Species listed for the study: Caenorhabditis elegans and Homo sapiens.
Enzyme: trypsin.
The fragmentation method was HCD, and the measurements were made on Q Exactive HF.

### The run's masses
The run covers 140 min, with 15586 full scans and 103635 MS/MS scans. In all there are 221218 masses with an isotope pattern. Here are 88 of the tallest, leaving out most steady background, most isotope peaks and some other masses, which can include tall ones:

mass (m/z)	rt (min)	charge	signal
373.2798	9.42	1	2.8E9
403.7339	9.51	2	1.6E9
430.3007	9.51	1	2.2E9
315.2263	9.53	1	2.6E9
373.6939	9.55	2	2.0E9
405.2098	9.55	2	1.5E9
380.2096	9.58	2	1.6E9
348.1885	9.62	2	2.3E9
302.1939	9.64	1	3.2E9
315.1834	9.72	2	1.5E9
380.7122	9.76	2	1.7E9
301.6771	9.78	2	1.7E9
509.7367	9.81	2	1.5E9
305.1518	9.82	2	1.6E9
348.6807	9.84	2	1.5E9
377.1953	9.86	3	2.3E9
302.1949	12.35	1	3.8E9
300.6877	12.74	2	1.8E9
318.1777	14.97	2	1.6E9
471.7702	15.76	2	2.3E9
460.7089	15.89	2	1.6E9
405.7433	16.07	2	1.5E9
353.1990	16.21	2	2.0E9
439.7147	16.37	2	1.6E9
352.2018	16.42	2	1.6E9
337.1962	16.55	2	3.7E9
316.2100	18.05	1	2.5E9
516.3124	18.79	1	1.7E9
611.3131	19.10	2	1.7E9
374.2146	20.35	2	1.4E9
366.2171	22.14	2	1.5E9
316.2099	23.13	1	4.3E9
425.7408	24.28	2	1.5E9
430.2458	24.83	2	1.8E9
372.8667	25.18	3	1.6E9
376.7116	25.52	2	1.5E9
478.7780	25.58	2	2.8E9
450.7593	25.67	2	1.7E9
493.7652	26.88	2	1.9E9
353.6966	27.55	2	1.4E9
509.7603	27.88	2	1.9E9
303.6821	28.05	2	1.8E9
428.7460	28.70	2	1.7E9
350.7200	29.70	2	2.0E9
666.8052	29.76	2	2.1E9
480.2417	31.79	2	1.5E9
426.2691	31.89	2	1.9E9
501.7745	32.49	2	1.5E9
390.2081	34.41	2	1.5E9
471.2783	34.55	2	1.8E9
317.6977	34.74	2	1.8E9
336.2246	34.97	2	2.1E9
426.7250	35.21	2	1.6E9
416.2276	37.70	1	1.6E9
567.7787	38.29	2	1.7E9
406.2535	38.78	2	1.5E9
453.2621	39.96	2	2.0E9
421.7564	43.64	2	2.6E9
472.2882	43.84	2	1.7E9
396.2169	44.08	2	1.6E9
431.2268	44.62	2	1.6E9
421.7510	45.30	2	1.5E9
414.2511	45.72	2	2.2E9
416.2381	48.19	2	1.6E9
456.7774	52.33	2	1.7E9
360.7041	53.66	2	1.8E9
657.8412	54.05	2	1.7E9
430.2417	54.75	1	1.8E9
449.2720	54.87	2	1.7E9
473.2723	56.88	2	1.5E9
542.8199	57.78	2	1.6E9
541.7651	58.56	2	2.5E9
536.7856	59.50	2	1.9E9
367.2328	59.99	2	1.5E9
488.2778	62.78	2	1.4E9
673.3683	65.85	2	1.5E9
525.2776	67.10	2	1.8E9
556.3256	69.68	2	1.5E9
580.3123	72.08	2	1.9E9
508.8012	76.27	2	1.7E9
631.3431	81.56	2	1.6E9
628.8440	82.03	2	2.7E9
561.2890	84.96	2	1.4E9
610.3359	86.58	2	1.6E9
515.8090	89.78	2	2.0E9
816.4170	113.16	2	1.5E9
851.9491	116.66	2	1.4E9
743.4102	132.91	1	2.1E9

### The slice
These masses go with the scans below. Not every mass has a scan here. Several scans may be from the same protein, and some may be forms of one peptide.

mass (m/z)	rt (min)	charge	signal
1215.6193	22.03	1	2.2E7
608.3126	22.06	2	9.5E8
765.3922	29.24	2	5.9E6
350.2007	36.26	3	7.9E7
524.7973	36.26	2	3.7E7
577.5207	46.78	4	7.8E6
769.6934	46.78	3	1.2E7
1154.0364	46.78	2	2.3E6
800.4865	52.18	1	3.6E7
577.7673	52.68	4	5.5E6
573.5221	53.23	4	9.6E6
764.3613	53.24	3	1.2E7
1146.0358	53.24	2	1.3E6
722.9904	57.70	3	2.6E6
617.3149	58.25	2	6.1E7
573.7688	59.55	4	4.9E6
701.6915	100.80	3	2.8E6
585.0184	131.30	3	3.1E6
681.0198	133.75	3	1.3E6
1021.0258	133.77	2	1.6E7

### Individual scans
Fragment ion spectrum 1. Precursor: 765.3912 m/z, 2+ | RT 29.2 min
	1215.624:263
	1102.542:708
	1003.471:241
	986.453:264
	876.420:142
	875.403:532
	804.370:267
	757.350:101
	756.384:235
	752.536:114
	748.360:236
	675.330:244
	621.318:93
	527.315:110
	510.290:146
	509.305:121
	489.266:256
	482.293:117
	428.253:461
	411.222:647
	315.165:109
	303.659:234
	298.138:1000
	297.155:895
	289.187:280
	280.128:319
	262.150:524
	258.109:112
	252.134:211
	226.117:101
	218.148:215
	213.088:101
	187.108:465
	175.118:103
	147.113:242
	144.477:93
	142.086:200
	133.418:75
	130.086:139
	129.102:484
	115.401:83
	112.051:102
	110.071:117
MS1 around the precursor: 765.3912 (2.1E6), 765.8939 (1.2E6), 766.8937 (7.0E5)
Ion assignments: 147.113 y1; 218.148 y2; 289.187 y3; 489.266 y5; 675.330 y7; 804.370 y8; 875.403 y9; 1003.471 y10; 1102.542 y11; 1215.624 y12; 315.165 b2; 428.253 b3; 527.315 b4; 129.102 y1-H2O; 130.086 y1-NH3; 986.453 y10-NH3; 297.155 b2-H2O; 298.138 b2-NH3; 411.222 b3-NH3; 509.305 b4-H2O; 510.290 b4-NH3; 756.384 prec-H2O²⁺; 258.109 internal AEG
Best match: QK[Carboxymethyl]IVQAEGEAEAAK
Conf.: 75%
Also possible: none found
Protein: Prohibitin-2 (PHB2, Q99623, Homo sapiens), if the peptide is right

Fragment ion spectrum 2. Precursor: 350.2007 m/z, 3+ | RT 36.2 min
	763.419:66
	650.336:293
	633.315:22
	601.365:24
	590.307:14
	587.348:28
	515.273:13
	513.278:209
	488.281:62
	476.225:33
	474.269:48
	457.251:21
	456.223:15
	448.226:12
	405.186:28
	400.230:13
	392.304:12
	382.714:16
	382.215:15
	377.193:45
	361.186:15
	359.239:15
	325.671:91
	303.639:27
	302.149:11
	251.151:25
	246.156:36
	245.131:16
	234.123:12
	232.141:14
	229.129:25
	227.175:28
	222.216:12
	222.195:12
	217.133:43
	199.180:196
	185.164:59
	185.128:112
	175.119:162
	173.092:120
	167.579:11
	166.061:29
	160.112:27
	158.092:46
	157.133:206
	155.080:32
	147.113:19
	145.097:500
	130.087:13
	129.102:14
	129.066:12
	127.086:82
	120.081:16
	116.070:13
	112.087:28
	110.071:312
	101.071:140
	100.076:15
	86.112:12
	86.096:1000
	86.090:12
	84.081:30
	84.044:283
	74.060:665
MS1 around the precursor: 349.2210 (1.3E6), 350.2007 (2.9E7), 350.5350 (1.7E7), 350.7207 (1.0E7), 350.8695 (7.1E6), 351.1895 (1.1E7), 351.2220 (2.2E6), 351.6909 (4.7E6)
Ion assignments: 175.119 y1; 246.156 y2; 359.239 y3; 513.278 y5; 650.336 y6; 325.671 y6²⁺; 763.419 y7; 382.215 y7²⁺; 474.269 y9²⁺; 173.092 b2; 158.092 y1-NH3; 229.129 y2-NH3; 633.315 y6-NH3; 155.080 b2-H2O; 74.060 a1; 145.097 a2; 157.133 internal AL-CO; 185.128 internal AL; 199.180 internal LI-CO; 227.175 internal LI; 251.151 internal IH; 405.186 internal IHD[Dehydrated]G; 86.096 immonium L/I; 110.071 immonium H; 112.087 immonium R-NH3
Best match: TALIHD[Dehydrated]GLAR
Conf.: 85%
Also possible: none found
Protein: Small ribosomal subunit protein eS12 (RPS12, P25398, Homo sapiens)

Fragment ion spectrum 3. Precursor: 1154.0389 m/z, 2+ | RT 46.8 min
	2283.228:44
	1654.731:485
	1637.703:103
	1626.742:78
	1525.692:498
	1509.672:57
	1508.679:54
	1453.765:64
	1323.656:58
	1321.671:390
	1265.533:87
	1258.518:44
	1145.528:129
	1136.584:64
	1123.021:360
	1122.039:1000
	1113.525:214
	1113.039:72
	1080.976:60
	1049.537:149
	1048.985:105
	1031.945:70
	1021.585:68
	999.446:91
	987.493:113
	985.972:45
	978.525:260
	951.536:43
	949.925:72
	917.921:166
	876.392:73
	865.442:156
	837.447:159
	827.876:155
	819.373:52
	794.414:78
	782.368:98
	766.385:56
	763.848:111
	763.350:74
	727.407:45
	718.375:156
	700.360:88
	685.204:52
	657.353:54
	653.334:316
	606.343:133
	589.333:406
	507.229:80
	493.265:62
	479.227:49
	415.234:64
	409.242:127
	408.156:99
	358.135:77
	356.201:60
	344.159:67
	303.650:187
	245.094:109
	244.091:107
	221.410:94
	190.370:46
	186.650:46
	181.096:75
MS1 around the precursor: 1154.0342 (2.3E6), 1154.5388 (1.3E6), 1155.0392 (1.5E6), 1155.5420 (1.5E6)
Ion assignments: 409.242 y3; 653.334 y5; 782.368 y6; 1258.518 y10; 356.201 b3; 493.265 b4; 606.343 b5; 766.385 b6; 865.442 b7; 978.525 b8; 1136.584 b10; 1525.692 b13; 763.350 b13²⁺; 1654.731 b14; 827.876 b14²⁺; 876.392 b15²⁺; 949.925 b16²⁺; 1080.976 b18²⁺; 589.333 y5-CH4SO; 718.375 y6-CH4SO; 1265.533 y11-CH4SO; 1508.679 b13-NH3; 1637.703 b14-NH3; 819.373 b14-NH3²⁺; 837.447 a7; 1626.742 a14; 1122.039 prec-CH4SO²⁺; 1145.528 prec-NH3²⁺; 408.156 internal PM[Oxidation]Y; 507.229 internal PM[Oxidation]YV; 763.848 b13²⁺+i; 1509.672 b13-NH3+i
Best match: RQAHLC[Carbamidomethyl]VLASNC[Carbamidomethyl]DEPM[Oxidation]YVK
Conf.: 99%
Also possible: none found
Protein: Small ribosomal subunit protein eS12 (RPS12, P25398, Homo sapiens)

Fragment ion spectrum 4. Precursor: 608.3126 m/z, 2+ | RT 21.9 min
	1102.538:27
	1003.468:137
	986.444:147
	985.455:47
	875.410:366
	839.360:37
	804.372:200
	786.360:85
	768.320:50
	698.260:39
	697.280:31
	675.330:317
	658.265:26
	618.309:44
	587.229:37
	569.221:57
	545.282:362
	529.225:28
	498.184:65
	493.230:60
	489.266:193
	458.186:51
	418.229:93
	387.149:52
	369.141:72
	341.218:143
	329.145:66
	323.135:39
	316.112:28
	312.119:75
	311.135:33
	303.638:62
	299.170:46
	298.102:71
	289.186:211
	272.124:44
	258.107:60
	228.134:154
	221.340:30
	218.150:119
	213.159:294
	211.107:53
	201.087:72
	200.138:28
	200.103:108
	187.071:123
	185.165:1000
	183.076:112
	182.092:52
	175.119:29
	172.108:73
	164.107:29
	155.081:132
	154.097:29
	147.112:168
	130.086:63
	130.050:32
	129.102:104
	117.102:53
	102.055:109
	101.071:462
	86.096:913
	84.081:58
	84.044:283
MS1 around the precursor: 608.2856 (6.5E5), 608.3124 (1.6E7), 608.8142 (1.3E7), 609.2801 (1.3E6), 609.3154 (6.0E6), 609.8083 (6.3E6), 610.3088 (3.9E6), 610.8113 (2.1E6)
Ion assignments: 147.112 y1; 218.150 y2; 289.186 y3; 418.229 y4; 489.266 y5; 618.309 y6; 675.330 y7; 804.372 y8; 875.410 y9; 1003.468 y10; 1102.538 y11; 213.159 b2; 341.218 b3; 129.102 y1-H2O; 130.086 y1-NH3; 200.138 y2-H2O; 786.360 y8-H2O; 985.455 y10-H2O; 986.444 y10-NH3; 493.230 y10-H2O²⁺; 185.165 a2; 172.108 internal QA-CO; 183.076 internal AE-H2O; 187.071 internal EG; 200.103 internal QA; 201.087 internal AE; 228.134 internal VQ; 258.107 internal AEG; 272.124 internal AEA; 298.102 internal EGE-H2O; 299.170 internal VQA; 311.135 internal QAE-H2O; 316.112 internal EGE; 329.145 internal QAE; 387.149 internal AEGE; 84.044 immonium E-H2O; 84.081 immonium K-NH3; 86.096 immonium L/I; 101.071 immonium Q; 102.055 immonium E
Best match: IVQAEGEAEAAK
Conf.: 99%
Also possible: none found
Protein: Prohibitin-2 (PHB2, Q99623, Homo sapiens)

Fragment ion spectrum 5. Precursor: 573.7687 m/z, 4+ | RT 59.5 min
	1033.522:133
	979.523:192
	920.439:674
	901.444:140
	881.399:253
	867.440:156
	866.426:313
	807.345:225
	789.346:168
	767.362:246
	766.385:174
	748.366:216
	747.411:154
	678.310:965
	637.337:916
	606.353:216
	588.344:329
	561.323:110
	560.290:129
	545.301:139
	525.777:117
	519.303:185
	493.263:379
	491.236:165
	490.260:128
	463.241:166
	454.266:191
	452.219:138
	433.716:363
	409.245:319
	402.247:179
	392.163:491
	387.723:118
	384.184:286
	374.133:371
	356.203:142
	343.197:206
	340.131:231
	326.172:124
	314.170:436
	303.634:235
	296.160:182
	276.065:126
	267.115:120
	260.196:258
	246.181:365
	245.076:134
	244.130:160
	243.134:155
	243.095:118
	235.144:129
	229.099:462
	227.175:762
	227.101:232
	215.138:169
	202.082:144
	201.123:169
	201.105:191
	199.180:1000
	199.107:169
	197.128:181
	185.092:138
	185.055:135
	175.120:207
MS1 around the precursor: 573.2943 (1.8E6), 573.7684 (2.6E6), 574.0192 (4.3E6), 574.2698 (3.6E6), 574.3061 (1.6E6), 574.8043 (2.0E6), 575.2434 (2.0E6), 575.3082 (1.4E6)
Ion assignments: 246.181 y2; 409.245 y3; 637.337 y5; 766.385 y6; 881.399 y7; 767.362 b6; 384.184 b6²⁺; 866.426 b7; 433.716 b7²⁺; 979.523 b8; 490.260 b8²⁺; 525.777 b9²⁺; 748.366 y6-H2O; 1033.522 b9-NH3; 560.290 b10-H2O²⁺; 392.163 internal PMY
Best match: RQ[Deamidated]AHLC[Carbamidomethyl]VLASNC[Carbamidomethyl]DEPMYVK
Conf.: 30%
Also possible: none found
Protein: Small ribosomal subunit protein eS12 (RPS12, P25398, Homo sapiens), if the peptide is right

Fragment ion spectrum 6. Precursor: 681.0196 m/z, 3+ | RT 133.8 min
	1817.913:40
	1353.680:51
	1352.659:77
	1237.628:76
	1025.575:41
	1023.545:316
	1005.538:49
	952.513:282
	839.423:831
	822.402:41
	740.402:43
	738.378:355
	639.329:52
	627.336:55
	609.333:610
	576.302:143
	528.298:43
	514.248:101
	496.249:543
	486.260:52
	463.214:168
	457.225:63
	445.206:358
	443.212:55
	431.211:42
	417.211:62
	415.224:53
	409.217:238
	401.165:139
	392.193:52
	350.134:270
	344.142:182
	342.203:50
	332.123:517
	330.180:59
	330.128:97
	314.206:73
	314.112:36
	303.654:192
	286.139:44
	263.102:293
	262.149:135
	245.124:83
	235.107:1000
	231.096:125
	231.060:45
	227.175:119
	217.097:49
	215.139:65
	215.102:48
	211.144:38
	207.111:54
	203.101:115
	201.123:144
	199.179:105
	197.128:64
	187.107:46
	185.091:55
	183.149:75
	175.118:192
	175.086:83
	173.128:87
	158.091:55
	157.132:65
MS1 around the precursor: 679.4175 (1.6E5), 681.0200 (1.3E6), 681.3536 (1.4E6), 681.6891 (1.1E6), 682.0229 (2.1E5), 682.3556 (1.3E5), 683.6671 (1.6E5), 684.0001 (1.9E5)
Ion assignments: 175.118 y1; 262.149 y2; 409.217 y3; 496.249 y4; 609.333 y5; 738.378 y6; 839.423 y7; 952.513 y8; 1023.545 y9; 1237.628 y11; 1352.659 y12; 263.102 b2; 350.134 b3; 463.214 b4; 576.302 b5; 158.091 y1-NH3; 245.124 y2-NH3; 392.193 y3-NH3; 822.402 y7-NH3; 1005.538 y9-H2O; 332.123 b3-H2O; 445.206 b4-H2O; 235.107 a2; 173.128 internal SL-CO; 187.107 internal DV-CO; 197.128 internal IT-H2O; 199.179 internal LI-CO; 201.123 internal SL; 203.101 internal TE-CO; 215.102 internal DV; 215.139 internal IT; 227.175 internal LI; 231.060 internal DD; 231.096 internal TE; 286.139 internal DVA; 314.206 internal SLI; 330.128 internal DDV; 342.203 internal ILD; 344.142 internal LDD; 401.165 internal DDVA; 431.211 internal TELS; 443.212 internal LDDV; 457.225 internal ILDD
Best match: DFSLILDDVAITELSFSR
Conf.: 99%
Also possible: none found
Protein: Prohibitin-2 (PHB2, Q99623, Homo sapiens)

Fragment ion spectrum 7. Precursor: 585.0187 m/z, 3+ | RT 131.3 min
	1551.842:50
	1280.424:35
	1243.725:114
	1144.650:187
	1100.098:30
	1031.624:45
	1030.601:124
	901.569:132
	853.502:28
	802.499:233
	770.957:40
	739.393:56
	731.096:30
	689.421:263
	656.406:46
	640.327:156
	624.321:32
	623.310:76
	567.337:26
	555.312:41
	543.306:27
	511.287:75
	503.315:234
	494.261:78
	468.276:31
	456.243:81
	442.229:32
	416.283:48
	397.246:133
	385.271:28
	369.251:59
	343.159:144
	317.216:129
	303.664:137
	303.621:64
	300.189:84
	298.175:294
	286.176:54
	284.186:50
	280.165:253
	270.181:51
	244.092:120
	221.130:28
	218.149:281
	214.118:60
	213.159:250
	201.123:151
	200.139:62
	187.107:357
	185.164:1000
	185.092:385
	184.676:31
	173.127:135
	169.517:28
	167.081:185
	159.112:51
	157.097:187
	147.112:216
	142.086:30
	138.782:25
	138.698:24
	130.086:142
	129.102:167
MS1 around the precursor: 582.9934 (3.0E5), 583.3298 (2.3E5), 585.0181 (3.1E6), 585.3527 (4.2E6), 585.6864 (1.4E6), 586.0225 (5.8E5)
Ion assignments: 147.112 y1; 218.149 y2; 317.216 y3; 159.112 y3²⁺; 416.283 y4; 503.315 y5; 689.421 y6; 802.499 y7; 901.569 y8; 1030.601 y9; 1144.650 y10; 1243.725 y11; 770.957 y14²⁺; 213.159 b2; 397.246 b4; 129.102 y1-H2O; 130.086 y1-NH3; 200.139 y2-H2O; 201.123 y2-NH3; 300.189 y3-NH3; 185.164 a2; 369.251 a4; 157.097 internal PS-CO; 167.081 internal PS-H2O; 185.092 internal PS; 187.107 internal SV; 214.118 internal VN; 244.092 internal NE; 270.181 internal VVA; 280.165 internal LPS-H2O; 286.176 internal SVV; 298.175 internal LPS; 343.159 internal VNE; 442.229 internal VNEV; 456.243 internal IVNE; 511.287 internal PSIVN; 640.327 internal PSIVNE
Best match: VLPSIVNEVLK[Carboxymethyl]SVVAK
Conf.: 75%
Also possible: none found
Protein: Prohibitin-2 (PHB2, Q99623, Homo sapiens), if the peptide is right

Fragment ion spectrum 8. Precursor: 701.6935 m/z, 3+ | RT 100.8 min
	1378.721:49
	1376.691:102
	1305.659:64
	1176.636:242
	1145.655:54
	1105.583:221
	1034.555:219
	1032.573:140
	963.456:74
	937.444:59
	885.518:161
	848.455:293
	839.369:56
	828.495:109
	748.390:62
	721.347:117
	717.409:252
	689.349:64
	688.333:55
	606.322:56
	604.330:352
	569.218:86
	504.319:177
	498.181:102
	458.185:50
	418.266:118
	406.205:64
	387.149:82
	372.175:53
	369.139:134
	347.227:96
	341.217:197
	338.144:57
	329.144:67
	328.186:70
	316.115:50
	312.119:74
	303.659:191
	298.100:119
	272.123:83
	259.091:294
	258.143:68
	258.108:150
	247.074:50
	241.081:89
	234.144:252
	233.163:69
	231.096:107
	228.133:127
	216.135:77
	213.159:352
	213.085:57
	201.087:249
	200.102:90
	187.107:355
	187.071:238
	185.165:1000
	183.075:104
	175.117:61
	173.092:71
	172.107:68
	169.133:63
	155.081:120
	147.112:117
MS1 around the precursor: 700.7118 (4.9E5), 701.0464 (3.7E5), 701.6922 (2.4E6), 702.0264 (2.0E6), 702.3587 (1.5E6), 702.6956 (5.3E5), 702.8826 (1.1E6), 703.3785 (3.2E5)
Relative to scan 4, this peptide measures about 887.45 Da heavier. Shared peaks include that scan's b2, b3 and y1. Shifted by that mass: that scan's y2 to 1105.583 (y10 here), y3 to 1176.636 (y11 here), y4 to 1305.659 (y12 here), y5 to 1376.691 (y13 here).
Ion assignments: 147.112 y1; 234.144 y2; 347.227 y3; 418.266 y4; 604.330 y6; 717.409 y7; 848.455 y8; 1034.555 y9; 1105.583 y10; 1176.636 y11; 1305.659 y12; 1376.691 y13; 213.159 b2; 341.217 b3; 216.135 y2-H2O; 937.444 y18-NH3²⁺; 185.165 a2; 172.107 internal QA-CO; 173.092 internal AE-CO; 183.075 internal AE-H2O; 187.071 internal EG; 200.102 internal QA; 201.087 internal AE; 228.133 internal VQ; 258.108 internal AEG; 258.143 internal AK[Carboxymethyl]; 272.123 internal AEA; 298.100 internal EGE-H2O; 316.115 internal EGE; 329.144 internal QAE; 387.149 internal AEGE
Best match: IVQAEGEAEAAK[Carboxymethyl]MLGEALSK
Conf.: 75%
Also possible: none found
Protein: Prohibitin-2 (PHB2, Q99623, Homo sapiens), if the peptide is right

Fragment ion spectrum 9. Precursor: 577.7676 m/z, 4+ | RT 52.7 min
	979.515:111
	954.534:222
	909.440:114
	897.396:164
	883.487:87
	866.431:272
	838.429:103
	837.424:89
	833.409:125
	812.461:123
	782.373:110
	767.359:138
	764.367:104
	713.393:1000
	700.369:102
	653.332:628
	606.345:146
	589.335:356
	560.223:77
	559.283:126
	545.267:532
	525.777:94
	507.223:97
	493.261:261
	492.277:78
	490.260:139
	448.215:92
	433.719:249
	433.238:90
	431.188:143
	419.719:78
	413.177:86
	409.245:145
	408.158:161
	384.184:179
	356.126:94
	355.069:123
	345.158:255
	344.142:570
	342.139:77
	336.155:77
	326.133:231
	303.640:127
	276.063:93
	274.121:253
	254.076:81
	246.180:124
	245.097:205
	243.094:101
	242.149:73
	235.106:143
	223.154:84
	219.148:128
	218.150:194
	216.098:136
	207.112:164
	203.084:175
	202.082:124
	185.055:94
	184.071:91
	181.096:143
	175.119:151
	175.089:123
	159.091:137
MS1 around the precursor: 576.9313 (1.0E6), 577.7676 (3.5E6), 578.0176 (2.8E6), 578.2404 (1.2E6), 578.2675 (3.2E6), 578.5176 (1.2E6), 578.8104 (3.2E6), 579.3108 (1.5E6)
Compared with scan 3, the neutral mass is about 0.98 Da heavier. Recurring here: scan 3's y3, y5 and y6. Moved by the same mass: scan 3's b6 to 767.359, b7 to 866.431, b8 to 979.515.
Ion assignments: 246.180 y2; 409.245 y3; 653.332 y5; 782.373 y6; 897.396 y7; 767.359 b6; 384.184 b6²⁺; 866.431 b7; 433.719 b7²⁺; 979.515 b8; 490.260 b8²⁺; 525.777 b9²⁺; 589.335 y5-CH4SO; 764.367 y6-H2O; 838.429 a7; 408.158 internal PM[Oxidation]Y; 507.223 internal PM[Oxidation]YV
Best match: RQ[Deamidated]AHLC[Carbamidomethyl]VLASNC[Carbamidomethyl]DEPM[Oxidation]YVK
Conf.: 75%
Also possible: none found
Protein: Small ribosomal subunit protein eS12 (RPS12, P25398, Homo sapiens), if the peptide is right

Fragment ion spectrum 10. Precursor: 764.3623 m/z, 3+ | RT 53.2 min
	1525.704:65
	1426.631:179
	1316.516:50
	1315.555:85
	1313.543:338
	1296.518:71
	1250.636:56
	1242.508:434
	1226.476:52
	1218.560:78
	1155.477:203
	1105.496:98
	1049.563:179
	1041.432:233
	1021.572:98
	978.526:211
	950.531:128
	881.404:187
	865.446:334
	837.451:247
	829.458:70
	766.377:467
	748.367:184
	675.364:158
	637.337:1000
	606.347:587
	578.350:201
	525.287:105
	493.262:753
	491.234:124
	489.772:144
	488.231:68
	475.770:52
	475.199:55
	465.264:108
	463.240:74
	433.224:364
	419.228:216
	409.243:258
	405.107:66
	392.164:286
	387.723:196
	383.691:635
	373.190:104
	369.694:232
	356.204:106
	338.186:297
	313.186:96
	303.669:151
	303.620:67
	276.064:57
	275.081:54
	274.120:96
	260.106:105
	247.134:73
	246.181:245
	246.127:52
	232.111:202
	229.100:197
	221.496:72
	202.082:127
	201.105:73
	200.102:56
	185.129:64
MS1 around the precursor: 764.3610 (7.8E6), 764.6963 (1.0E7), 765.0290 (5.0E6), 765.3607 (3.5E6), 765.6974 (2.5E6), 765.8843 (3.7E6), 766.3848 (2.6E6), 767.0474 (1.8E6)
Against scan 3, the neutral mass is about 16.00 Da lighter. Recurring here: that scan's b3, b4, b5, b6, b7, b8, b13 and y3. Shifted by that mass: scan 3's y5 to 637.337, y10 to 1242.508.
Ion assignments: 246.181 y2; 409.243 y3; 637.337 y5; 881.404 y7; 1041.432 y8; 1155.477 y9; 1242.508 y10; 1313.543 y11; 1426.631 y12; 356.204 b3; 493.262 b4; 247.134 b4²⁺; 606.347 b5; 766.377 b6; 383.691 b6²⁺; 865.446 b7; 433.224 b7²⁺; 978.526 b8; 489.772 b8²⁺; 1049.563 b9; 525.287 b9²⁺; 1250.636 b11; 1525.704 b13; 1296.518 y11-NH3; 748.367 b6-H2O; 465.264 a4; 578.350 a5; 837.451 a7; 950.531 a8; 1021.572 a9; 185.129 internal LA; 200.102 internal QA; 201.105 internal PM-CO; 202.082 internal SN; 229.100 internal PM; 232.111 internal C[Carbamidomethyl]V-CO; 246.127 internal LC[Carbamidomethyl]-CO; 260.106 internal C[Carbamidomethyl]V; 274.120 internal LC[Carbamidomethyl]; 275.081 internal NC[Carbamidomethyl]; 276.064 internal C[Carbamidomethyl]D; 373.190 internal LC[Carbamidomethyl]V; 392.164 internal PMY; 405.107 internal C[Carbamidomethyl]DE; 491.234 internal PMYV
Best match: RQAHLC[Carbamidomethyl]VLASNC[Carbamidomethyl]DEPMYVK
Conf.: 99%
Also possible: none found
Protein: Small ribosomal subunit protein eS12 (RPS12, P25398, Homo sapiens)

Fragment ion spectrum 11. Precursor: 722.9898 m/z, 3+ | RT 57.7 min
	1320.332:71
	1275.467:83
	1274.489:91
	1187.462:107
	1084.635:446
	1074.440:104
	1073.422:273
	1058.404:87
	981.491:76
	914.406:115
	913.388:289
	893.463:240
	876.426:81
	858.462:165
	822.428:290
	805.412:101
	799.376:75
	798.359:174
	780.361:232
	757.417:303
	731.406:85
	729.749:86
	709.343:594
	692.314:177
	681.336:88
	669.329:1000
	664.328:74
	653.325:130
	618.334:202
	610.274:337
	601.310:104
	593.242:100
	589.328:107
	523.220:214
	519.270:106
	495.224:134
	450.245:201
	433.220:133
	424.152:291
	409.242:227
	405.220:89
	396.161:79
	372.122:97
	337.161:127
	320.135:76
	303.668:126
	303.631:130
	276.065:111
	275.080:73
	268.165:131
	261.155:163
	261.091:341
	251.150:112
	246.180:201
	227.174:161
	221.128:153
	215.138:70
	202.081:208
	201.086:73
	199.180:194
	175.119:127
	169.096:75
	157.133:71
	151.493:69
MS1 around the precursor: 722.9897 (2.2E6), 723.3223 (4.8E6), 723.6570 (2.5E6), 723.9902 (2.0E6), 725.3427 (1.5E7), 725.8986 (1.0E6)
Ion assignments: 246.180 y2; 409.242 y3; 669.329 y5; 798.359 y6; 913.388 y7; 1073.422 y8; 1187.462 y9; 1274.489 y10; 337.161 b3; 450.245 b4; 610.274 b5; 709.343 b6; 822.428 b7; 893.463 b8; 780.361 y6-H2O; 320.135 b3-NH3; 433.220 b4-NH3; 593.242 b5-NH3; 692.314 b6-NH3; 805.412 b7-NH3; 876.426 b8-NH3; 202.081 internal SN; 251.150 internal HL; 261.091 internal PM[Dioxidation]; 275.080 internal NC[Carbamidomethyl]; 276.065 internal C[Carbamidomethyl]D; 424.152 internal PM[Dioxidation]Y; 523.220 internal PM[Dioxidation]YV
Best match: QAHLC[Carbamidomethyl]VLASNC[Carbamidomethyl]DEPM[Dioxidation]YVK
Conf.: 85%
Also possible: none found
Protein: Small ribosomal subunit protein eS12 (RPS12, P25398, Homo sapiens)

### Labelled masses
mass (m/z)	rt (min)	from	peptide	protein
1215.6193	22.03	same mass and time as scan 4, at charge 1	IVQAEGEAEAAK	PHB2
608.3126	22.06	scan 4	IVQAEGEAEAAK	PHB2
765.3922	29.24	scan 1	QK[Carboxymethyl]IVQAEGEAEAAK (uncertain)	PHB2, if the peptide is right
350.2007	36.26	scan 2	TALIHD[Dehydrated]GLAR	RPS12
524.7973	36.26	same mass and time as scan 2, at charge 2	TALIHD[Dehydrated]GLAR	RPS12
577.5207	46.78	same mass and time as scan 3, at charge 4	RQAHLC[Carbamidomethyl]VLASNC[Carbamidomethyl]DEPM[Oxidation]YVK	RPS12
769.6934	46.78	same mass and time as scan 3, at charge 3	RQAHLC[Carbamidomethyl]VLASNC[Carbamidomethyl]DEPM[Oxidation]YVK	RPS12
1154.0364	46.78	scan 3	RQAHLC[Carbamidomethyl]VLASNC[Carbamidomethyl]DEPM[Oxidation]YVK	RPS12
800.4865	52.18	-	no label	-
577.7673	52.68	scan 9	RQ[Deamidated]AHLC[Carbamidomethyl]VLASNC[Carbamidomethyl]DEPM[Oxidation]YVK (uncertain)	RPS12, if the peptide is right
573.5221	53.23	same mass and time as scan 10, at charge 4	RQAHLC[Carbamidomethyl]VLASNC[Carbamidomethyl]DEPMYVK	RPS12
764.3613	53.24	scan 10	RQAHLC[Carbamidomethyl]VLASNC[Carbamidomethyl]DEPMYVK	RPS12
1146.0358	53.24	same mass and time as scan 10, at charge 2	RQAHLC[Carbamidomethyl]VLASNC[Carbamidomethyl]DEPMYVK	RPS12
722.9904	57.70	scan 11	QAHLC[Carbamidomethyl]VLASNC[Carbamidomethyl]DEPM[Dioxidation]YVK	RPS12
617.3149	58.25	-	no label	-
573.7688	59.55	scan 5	RQ[Deamidated]AHLC[Carbamidomethyl]VLASNC[Carbamidomethyl]DEPMYVK (only a guess)	RPS12, if the peptide is right
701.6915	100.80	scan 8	IVQAEGEAEAAK[Carboxymethyl]MLGEALSK (uncertain)	PHB2, if the peptide is right
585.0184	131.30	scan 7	VLPSIVNEVLK[Carboxymethyl]SVVAK (uncertain)	PHB2, if the peptide is right
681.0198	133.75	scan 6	DFSLILDDVAITELSFSR	PHB2
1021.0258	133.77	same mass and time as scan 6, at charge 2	DFSLILDDVAITELSFSR	PHB2

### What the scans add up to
- Scans 2, 3, 10 and 11: 3 peptides of Small ribosomal subunit protein eS12 (RPS12, P25398, Homo sapiens). These scans cover residues 24-33 and 45-63 of its 132 residues. Scans 5 and 9 may belong here too.
- Scans 4 and 6: 2 peptides of Prohibitin-2 (PHB2, Q99623, Homo sapiens). These scans cover residues 174-191 and 225-236 of its 299 residues. Scans 1, 7 and 8 may belong here too.